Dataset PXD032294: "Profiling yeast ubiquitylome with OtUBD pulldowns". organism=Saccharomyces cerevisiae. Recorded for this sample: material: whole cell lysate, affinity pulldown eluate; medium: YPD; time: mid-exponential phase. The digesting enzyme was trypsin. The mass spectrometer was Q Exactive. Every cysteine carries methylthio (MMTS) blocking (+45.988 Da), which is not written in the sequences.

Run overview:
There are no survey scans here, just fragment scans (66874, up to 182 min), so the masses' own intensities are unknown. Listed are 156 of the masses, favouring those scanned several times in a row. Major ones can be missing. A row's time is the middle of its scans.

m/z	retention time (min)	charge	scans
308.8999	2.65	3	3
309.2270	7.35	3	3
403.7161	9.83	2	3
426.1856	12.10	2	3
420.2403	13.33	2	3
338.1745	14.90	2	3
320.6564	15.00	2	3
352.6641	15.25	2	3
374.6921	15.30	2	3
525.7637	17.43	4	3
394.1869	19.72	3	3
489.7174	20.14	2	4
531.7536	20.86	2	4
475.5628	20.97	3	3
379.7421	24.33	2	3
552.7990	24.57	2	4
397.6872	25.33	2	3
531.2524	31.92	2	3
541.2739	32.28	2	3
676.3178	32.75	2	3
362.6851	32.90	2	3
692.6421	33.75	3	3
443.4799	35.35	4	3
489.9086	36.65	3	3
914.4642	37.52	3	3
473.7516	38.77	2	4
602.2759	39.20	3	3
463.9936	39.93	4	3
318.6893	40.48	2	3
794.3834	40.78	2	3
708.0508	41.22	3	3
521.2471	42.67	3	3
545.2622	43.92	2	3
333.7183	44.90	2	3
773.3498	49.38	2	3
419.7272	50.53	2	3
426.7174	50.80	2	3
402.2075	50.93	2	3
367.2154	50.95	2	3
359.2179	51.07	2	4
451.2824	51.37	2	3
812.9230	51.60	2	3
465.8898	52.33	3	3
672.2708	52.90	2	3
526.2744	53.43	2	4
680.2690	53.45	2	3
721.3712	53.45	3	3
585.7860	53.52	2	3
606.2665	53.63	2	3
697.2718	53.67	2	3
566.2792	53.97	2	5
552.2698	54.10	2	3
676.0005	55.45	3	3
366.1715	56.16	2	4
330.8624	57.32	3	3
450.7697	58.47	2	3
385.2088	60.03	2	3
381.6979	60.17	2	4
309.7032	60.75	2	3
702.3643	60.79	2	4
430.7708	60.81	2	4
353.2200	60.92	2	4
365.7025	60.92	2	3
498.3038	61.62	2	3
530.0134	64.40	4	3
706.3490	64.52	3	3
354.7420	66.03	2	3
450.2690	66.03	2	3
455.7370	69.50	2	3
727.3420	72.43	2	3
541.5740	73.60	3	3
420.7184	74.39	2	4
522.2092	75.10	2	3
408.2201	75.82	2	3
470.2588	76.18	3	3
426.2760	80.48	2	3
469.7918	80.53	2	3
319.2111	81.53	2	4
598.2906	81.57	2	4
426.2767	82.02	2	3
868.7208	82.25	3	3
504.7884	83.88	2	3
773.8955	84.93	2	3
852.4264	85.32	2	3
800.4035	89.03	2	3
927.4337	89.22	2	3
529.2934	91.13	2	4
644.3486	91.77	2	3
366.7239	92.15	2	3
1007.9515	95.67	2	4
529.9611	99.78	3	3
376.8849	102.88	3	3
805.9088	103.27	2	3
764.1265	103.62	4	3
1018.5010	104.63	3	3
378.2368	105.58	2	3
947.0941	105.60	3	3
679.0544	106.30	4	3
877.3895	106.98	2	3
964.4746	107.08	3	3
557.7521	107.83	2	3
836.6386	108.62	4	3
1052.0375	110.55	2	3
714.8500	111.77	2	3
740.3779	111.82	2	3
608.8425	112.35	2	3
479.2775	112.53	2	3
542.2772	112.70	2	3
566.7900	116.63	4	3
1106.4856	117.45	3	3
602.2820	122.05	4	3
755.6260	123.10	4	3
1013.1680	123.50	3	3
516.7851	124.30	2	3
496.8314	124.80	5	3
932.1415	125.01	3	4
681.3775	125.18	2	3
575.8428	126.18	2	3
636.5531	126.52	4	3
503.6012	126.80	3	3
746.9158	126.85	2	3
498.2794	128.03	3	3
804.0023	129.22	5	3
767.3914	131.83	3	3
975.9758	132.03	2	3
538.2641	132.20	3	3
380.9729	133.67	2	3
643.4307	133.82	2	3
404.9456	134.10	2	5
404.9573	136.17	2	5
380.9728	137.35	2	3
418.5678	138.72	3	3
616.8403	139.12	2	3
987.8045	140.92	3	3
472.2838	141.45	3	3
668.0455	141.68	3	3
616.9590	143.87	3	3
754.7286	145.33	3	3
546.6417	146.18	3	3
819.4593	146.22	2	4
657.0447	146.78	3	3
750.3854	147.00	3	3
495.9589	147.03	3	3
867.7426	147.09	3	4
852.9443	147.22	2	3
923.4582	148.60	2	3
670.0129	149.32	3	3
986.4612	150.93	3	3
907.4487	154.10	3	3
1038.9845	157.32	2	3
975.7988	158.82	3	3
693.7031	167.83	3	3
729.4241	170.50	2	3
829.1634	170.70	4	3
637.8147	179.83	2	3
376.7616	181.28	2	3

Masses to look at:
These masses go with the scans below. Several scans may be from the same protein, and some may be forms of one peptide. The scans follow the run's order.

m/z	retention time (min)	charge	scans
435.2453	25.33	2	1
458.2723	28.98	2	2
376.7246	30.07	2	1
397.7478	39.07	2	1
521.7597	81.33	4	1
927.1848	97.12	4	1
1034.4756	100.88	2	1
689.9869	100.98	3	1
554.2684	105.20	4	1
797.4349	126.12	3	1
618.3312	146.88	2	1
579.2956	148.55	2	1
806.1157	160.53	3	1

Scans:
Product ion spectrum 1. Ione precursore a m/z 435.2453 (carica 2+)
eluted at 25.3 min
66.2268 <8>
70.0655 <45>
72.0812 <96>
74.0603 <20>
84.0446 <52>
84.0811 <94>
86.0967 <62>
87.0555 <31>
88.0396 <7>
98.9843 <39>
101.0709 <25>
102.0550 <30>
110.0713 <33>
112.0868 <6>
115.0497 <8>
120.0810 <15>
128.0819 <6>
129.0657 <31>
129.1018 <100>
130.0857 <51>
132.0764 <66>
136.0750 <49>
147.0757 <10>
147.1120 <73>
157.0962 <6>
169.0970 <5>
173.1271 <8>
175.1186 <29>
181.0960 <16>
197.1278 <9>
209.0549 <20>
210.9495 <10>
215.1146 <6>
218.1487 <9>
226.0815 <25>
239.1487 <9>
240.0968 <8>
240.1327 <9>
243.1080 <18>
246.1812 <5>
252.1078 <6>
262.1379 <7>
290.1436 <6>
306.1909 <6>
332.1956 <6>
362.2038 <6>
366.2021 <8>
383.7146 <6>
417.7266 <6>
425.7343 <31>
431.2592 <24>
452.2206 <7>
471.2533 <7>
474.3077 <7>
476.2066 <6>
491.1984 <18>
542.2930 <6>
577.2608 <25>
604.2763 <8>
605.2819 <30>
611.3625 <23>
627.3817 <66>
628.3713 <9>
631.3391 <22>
Potential peptides: {"NQPVVNAK": "very high"}
Protein: Uncharacterized mitochondrial carrier YFR045W (YFR045W, P43617) (or a close relative)
Assignments: 129.10 -> y1-H2O, 72.08 -> Imm-V, 84.08 -> Imm-K-NH3, 147.11 -> y1, 627.38 -> y6, 84.04 -> Imm-Q-NH3, 130.09 -> y1-NH3, 70.07 -> Imm-P, 87.06 -> a1, 226.08 -> b2-NH3, 101.07 -> Imm-Q, 431.26 -> y4, 243.11 -> b2, 218.15 -> y2, 215.11 -> a2, 332.20 -> y3

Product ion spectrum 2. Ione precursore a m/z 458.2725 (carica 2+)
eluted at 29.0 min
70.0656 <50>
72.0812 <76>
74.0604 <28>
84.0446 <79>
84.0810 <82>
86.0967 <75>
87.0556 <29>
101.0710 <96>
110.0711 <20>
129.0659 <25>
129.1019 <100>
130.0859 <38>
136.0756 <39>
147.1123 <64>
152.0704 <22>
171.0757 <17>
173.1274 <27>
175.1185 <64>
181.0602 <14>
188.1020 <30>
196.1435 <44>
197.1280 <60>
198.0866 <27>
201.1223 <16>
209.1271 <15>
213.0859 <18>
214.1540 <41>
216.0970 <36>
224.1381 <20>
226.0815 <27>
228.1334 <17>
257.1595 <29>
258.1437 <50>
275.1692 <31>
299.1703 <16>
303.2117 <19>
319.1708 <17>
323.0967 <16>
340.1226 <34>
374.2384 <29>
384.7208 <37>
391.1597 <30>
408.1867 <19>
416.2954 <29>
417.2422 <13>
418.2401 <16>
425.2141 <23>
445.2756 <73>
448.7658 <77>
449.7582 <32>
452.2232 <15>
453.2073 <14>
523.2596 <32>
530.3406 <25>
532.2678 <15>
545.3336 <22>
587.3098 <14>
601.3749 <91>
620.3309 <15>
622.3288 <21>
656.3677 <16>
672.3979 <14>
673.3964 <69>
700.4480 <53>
Potential peptides: {"NTVANLKR": "very high"}
Protein: Heat shock protein homolog SSE1 (SSE1, P32589)
Assignments: 601.37 -> y5, 84.08 -> Imm-K-NH3, 72.08 -> Imm-V, 86.10 -> Imm-L/I, 175.12 -> y1, 700.45 -> y6, 216.10 -> b2, 449.76 -> prec-NH3++, 188.10 -> a2, 416.30 -> y3, 87.06 -> a1, 257.16 -> y4-NH3++, 74.06 -> Imm-T, 198.09 -> b2-H2O, 530.34 -> y4, 303.21 -> y2, 299.17 -> internal-ANL

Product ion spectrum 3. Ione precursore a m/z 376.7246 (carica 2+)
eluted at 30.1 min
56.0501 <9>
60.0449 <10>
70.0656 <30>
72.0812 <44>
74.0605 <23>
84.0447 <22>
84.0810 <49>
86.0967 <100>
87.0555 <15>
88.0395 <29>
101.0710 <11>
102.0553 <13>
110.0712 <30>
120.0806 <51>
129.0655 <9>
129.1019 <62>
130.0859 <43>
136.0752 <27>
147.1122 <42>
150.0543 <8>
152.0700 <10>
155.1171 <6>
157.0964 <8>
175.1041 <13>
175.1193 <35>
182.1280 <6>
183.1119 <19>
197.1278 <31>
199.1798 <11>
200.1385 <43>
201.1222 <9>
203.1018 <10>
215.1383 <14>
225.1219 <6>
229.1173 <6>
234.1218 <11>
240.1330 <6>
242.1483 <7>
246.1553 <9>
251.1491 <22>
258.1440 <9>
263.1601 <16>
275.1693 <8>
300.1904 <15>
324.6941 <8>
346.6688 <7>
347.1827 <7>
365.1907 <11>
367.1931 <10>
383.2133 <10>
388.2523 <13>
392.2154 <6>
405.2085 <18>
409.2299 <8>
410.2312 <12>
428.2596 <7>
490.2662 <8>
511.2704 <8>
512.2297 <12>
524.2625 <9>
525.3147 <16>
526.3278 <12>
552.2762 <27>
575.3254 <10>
Potential peptides: {"LHNGIAK": "low", "NLHGALK": "very low"}
Assignments, taking the likeliest candidate: 86.10 -> Imm-L/I, 129.10 -> y1-H2O, 84.08 -> Imm-K-NH3, 200.14 -> y2-H2O, 130.09 -> y1-NH3, 147.11 -> y1, 110.07 -> Imm-H, 251.15 -> b2, 87.06 -> Imm-N, 388.25 -> y4, 365.19 -> b3, 201.12 -> y2-NH3, 347.18 -> b3-H2O, 242.15 -> internal-GIA

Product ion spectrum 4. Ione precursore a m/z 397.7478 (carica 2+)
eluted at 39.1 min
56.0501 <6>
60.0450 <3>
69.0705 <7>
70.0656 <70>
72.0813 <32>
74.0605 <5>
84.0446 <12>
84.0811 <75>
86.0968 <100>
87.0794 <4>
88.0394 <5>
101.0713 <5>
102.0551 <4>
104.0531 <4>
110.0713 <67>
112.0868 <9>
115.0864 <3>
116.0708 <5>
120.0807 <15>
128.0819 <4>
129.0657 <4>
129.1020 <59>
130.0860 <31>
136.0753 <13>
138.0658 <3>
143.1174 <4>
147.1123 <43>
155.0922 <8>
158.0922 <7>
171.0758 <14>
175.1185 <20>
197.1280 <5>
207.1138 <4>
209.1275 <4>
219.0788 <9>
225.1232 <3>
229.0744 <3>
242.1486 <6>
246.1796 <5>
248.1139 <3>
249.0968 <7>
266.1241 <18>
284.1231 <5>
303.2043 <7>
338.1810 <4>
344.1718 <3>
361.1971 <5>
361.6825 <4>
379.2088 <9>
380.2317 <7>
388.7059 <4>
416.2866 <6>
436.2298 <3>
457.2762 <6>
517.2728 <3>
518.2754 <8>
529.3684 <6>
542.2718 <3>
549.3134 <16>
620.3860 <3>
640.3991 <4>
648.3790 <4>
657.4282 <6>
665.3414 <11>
Potential peptides: {"HQILGVK": "very high"}
Protein: Protein DOP1 (DOP1, Q03921)
Assignments: 86.10 -> Imm-L/I, 84.08 -> Imm-K-NH3, 110.07 -> Imm-H, 129.10 -> y1-H2O, 147.11 -> y1, 72.08 -> Imm-V, 130.09 -> y1-NH3, 266.12 -> b2, 549.31 -> b5, 84.04 -> Imm-Q-NH3, 379.21 -> b3, 249.10 -> b2-NH3, 303.20 -> y3, 242.15 -> internal-QI, 416.29 -> y4, 657.43 -> y6, 529.37 -> y5, 101.07 -> Imm-Q, 246.18 -> y2, 361.20 -> b3-H2O, 648.38 -> b6, 640.40 -> y6-NH3, 620.39 -> a6, 248.11 -> b2-H2O

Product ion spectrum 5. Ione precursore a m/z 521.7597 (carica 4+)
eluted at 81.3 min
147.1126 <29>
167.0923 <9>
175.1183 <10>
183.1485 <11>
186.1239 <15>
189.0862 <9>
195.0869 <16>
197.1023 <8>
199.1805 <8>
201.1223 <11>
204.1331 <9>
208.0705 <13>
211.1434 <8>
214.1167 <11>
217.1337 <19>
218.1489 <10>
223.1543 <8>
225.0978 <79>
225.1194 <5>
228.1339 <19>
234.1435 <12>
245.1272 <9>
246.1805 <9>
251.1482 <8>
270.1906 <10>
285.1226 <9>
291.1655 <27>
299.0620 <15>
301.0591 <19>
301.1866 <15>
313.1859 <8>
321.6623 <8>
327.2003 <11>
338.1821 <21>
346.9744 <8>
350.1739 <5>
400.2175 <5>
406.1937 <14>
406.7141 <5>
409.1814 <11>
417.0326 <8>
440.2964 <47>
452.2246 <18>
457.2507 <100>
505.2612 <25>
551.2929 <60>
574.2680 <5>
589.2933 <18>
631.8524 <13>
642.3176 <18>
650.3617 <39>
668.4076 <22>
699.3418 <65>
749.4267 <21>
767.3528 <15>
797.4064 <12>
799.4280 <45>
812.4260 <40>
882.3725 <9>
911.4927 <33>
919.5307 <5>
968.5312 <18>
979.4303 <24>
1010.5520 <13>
Potential peptides: {"RIIGLDYHHPDFEQESK": "very high"}
Protein: Heat shock protein homolog SSE1 (SSE1, P32589)
Assignments: 440.30 -> b4, 147.11 -> y1, 979.43 -> y8, 668.41 -> b6, 968.53 -> b8, 767.35 -> y6, 234.14 -> y2, 270.19 -> b2, 882.37 -> y7

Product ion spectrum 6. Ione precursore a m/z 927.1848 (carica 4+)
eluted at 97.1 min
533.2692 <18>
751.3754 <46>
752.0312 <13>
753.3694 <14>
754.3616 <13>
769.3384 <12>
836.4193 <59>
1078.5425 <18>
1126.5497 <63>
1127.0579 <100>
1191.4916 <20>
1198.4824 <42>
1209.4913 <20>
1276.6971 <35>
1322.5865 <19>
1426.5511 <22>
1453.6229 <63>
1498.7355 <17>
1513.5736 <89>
Potential peptides: {"EDHPAPATESSSLMPPAN[+0.9840]TTATPLNSNHPSYNSIR": "very low"}
Protein: Low affinity vacuolar monovalent cation/H(+) antiporter (VNX1, P42839), if the peptide is right
Assignments: 1127.06 -> y21++, 1453.62 -> b14, 836.42 -> y7, 1191.49 -> b12-H2O, 1209.49 -> b12, 1322.59 -> b13, 1078.54 -> y20++, 1498.74 -> y13

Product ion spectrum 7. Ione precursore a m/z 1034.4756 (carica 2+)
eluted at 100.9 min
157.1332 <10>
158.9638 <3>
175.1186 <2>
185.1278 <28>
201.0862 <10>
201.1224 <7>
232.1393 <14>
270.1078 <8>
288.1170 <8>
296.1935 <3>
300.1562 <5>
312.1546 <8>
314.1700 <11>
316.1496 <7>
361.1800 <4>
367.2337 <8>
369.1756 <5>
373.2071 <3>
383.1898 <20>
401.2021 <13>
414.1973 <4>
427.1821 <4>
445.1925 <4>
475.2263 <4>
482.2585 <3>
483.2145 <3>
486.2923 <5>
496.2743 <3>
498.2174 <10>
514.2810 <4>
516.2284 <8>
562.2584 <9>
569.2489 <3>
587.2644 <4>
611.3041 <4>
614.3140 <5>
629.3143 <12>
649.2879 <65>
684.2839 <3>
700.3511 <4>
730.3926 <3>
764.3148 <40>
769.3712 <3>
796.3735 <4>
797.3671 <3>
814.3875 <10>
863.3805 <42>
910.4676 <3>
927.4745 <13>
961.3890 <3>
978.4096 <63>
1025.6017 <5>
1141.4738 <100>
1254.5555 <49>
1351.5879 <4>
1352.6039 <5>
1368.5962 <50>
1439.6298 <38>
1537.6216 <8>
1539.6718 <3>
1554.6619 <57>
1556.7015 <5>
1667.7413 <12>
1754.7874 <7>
Potential peptides: {"IAESLDANLYDVDSSNEGR": "very high"}
Protein: V-type proton ATPase subunit a, vacuolar isoform (VPH1, P32563)
Assignments: 1141.47 -> y10, 649.29 -> y6, 978.41 -> y9, 1554.66 -> y14, 1368.60 -> y12, 1254.56 -> y11, 863.38 -> y8, 764.31 -> y7, 1439.63 -> y13, 185.13 -> b2, 383.19 -> b4-H2O, 232.14 -> y2, 401.20 -> b4, 927.47 -> b9, 1667.74 -> y15, 629.31 -> b6, 314.17 -> b3, 201.09 -> internal-AE, 814.39 -> b8, 157.13 -> a2, 562.26 -> y5, 1537.62 -> y14-NH3, 288.12 -> internal-AES, 270.11 -> internal-AES-H2O, 201.12 -> internal-SL, 316.15 -> internal-SLD, 1754.79 -> y16, 300.16 -> internal-LDA, 486.29 -> a5, 796.37 -> b8-H2O, 611.30 -> b6-H2O, 514.28 -> b5, 445.19 -> internal-ESLD, 475.23 -> y4, 700.35 -> b7, 361.18 -> y3, 414.20 -> internal-LDAN, 797.37 -> b8-NH3, 373.21 -> a4, 496.27 -> b5-H2O, 961.39 -> y9-NH3, 175.12 -> y1

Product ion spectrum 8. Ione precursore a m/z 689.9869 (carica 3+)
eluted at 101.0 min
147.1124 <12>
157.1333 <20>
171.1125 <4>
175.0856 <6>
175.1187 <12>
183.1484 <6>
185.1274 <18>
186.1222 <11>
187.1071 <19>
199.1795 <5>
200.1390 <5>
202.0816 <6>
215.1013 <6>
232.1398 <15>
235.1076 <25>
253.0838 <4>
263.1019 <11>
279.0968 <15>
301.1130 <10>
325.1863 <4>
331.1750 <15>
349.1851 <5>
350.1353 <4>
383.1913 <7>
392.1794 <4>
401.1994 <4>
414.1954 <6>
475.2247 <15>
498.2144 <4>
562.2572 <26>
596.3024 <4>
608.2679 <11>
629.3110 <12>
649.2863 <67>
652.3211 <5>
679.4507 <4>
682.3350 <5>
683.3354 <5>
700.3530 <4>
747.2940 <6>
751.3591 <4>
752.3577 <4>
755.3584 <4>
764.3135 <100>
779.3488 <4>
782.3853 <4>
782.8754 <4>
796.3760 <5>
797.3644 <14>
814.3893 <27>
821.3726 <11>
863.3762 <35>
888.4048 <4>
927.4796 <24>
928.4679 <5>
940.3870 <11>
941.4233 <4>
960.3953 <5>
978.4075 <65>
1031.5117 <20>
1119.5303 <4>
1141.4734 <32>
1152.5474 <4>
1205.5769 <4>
Same neutral mass as scan 7, in a different charge state and at about the same time. Recurring here: that scan's y2, y4, y5, y6, y7, y8, y9 and y10.
Potential peptides: {"IAESLDANLYDVDSSNEGR": "very high"}
Protein: V-type proton ATPase subunit a, vacuolar isoform (VPH1, P32563)
Assignments: 764.31 -> y7, 649.29 -> y6, 978.41 -> y9, 863.38 -> y8, 1141.47 -> y10, 814.39 -> b8, 562.26 -> y5, 927.48 -> b9, 157.13 -> a2, 187.11 -> internal-DV-CO, 185.13 -> b2, 279.10 -> internal-YD, 475.22 -> y4, 232.14 -> y2, 797.36 -> b8-NH3, 629.31 -> b6, 175.12 -> y1, 301.11 -> internal-DAN, 383.19 -> b4-H2O, 215.10 -> internal-DV, 414.20 -> internal-LDAN, 747.29 -> y7-NH3, 202.08 -> internal-SN, 960.40 -> y9-H2O, 796.38 -> b8-H2O, 682.34 -> b7-H2O, 700.35 -> b7, 401.20 -> b4, 392.18 -> internal-LYD, 1205.58 -> b11

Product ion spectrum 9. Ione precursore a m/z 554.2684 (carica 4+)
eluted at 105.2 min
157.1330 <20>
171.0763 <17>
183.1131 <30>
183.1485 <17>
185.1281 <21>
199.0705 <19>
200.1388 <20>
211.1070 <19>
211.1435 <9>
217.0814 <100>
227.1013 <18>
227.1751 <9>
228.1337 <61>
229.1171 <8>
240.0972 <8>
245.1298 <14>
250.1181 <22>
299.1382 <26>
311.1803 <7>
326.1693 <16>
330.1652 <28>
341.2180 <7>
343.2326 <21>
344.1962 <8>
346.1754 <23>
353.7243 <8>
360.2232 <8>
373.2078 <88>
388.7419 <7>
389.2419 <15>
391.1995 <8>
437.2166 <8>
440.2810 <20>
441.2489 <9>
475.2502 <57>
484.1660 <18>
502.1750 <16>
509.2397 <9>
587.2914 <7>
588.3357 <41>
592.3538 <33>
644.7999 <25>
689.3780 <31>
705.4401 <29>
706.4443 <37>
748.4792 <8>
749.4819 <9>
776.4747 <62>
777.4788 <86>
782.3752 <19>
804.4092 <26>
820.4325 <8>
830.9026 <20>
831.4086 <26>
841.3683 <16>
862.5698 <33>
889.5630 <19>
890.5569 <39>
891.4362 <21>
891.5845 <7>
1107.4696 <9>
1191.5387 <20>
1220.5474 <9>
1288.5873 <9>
Potential peptides: {"LNYYPPFVLHESHEDPEK": "high"}
Protein: Respiratory growth induced protein 1 (RGI1, P40043)
Assignments: 373.21 -> y3, 228.13 -> b2, 831.41 -> y14++ isotope, 830.90 -> y14++, 200.14 -> a2, 211.11 -> b2-NH3, 782.38 -> y13++, 841.37 -> y7, 1220.55 -> y10, 1107.47 -> y9, 391.20 -> b3

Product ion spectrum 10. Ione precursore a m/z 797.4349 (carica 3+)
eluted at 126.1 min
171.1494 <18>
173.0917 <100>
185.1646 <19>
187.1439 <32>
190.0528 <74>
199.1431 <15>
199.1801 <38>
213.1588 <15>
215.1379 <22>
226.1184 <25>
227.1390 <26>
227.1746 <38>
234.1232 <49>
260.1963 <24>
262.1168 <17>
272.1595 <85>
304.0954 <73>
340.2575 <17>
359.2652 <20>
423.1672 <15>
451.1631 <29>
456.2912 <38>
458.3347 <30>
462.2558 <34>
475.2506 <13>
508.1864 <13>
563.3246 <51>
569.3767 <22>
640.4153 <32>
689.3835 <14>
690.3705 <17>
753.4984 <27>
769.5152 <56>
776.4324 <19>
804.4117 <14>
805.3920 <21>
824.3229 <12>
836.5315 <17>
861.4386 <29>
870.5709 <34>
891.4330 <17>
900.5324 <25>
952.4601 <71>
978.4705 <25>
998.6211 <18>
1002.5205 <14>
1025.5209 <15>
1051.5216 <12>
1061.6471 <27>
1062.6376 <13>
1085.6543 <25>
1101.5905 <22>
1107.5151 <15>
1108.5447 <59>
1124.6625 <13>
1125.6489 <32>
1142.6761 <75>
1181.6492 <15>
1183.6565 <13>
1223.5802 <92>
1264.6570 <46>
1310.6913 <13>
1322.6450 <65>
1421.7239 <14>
Potential peptides: {"LILVETPDAQETSLALETYRK": "high"}
Protein: General transcription and DNA repair factor IIH helicase subunit XPD/RAD3 (RAD3, P06839)
Assignments: 199.18 -> a2, 227.17 -> b2, 861.44 -> y15++, 340.26 -> b3, 1181.65 -> y10, 1421.72 -> y12-NH3, 1310.69 -> b12

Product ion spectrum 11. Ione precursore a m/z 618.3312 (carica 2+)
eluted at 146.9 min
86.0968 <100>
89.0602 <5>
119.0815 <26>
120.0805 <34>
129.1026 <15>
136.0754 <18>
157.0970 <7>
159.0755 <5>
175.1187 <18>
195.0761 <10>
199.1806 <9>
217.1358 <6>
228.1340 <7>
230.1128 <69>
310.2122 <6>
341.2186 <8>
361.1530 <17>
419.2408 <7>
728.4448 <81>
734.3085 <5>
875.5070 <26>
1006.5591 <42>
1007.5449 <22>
Potential peptides: {"TQMFPLVFPR": "very high"}
Protein: Low affinity vacuolar monovalent cation/H(+) antiporter (VNX1, P42839)
Assignments: 86.10 -> Imm-L/I, 728.44 -> y6, 230.11 -> b2, 1006.56 -> y8, 120.08 -> Imm-F, 875.51 -> y7, 175.12 -> y1, 361.15 -> b3, 419.24 -> y3, 310.21 -> internal-PLV

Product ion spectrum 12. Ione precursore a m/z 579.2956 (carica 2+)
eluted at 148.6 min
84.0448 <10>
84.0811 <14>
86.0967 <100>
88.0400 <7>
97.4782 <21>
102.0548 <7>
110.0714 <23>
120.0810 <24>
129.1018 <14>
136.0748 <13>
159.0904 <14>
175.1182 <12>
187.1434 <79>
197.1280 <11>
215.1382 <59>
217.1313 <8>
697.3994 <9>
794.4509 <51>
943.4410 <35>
Potential peptides: {"TLCPYFIVR": "very high"}
Protein: General transcription and DNA repair factor IIH helicase subunit XPD/RAD3 (RAD3, P06839)
Assignments: 86.10 -> Imm-L/I, 187.14 -> a2, 215.14 -> b2, 794.45 -> y6, 943.44 -> y7, 120.08 -> Imm-F, 136.07 -> Imm-Y, 175.12 -> y1, 197.13 -> b2-H2O, 697.40 -> y5

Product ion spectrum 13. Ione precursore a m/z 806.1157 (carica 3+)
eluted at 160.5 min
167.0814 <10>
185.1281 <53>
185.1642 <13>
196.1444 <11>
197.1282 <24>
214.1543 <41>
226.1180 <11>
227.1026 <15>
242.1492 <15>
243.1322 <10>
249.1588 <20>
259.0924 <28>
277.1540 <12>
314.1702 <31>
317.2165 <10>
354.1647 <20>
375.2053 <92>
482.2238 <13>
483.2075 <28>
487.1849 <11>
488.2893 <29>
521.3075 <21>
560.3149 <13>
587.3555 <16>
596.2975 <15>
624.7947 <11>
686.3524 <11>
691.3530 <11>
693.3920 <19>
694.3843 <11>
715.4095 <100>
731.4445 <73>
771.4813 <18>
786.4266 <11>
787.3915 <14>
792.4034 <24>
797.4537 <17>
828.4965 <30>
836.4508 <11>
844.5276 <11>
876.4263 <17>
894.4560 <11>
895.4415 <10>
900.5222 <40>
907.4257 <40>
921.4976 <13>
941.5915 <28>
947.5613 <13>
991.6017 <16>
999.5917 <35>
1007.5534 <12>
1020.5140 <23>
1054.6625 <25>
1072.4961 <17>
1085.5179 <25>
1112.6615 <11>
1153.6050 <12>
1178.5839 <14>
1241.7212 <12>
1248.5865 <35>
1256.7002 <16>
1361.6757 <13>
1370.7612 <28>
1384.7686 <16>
Potential peptides: {"SHLIELYDNYILLLPQTTLR at M+1": "high"}
Protein: Protein DOP1 (DOP1, Q03921)
Assignments: 715.41 -> y6, 1248.59 -> b10, 828.50 -> y7, 1085.52 -> b9, 1054.66 -> y9, 693.39 -> b6, 1361.68 -> b11, 624.79 -> b10++

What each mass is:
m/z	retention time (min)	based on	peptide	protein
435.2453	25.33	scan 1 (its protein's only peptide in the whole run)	NQPVVNAK	YFR045W (or a close relative) (rests on one peptide)
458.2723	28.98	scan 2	NTVANLKR	SSE1
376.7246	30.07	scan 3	LHNGIAK (only a guess)	-
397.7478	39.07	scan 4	HQILGVK	DOP1
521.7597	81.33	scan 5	RIIGLDYHHPDFEQESK	SSE1
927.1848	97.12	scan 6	EDHPAPATESSSLMPPAN[+0.9840]TTATPLNSNHPSYNSIR (only a guess)	VNX1, if the peptide is right
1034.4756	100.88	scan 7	IAESLDANLYDVDSSNEGR	VPH1
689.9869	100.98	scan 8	IAESLDANLYDVDSSNEGR	VPH1
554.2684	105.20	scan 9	LNYYPPFVLHESHEDPEK	RGI1
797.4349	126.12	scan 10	LILVETPDAQETSLALETYRK	RAD3
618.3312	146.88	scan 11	TQMFPLVFPR	VNX1
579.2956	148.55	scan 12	TLCPYFIVR	RAD3
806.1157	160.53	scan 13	SHLIELYDNYILLLPQTTLR at M+1	DOP1

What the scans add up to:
- Scans 2 and 5: 2 peptides of Heat shock protein homolog SSE1 (SSE1, P32589). These scans cover residues 63-86 of its 693 residues.
- Scans 4 and 13: 2 peptides of Protein DOP1 (DOP1, Q03921). These scans cover residues 135-154 and 714-720 of its 1698 residues.
- Scans 10 and 12: 2 peptides of General transcription and DNA repair factor IIH helicase subunit XPD/RAD3 (RAD3, P06839). These scans cover residues 189-197 and 568-588 of its 778 residues.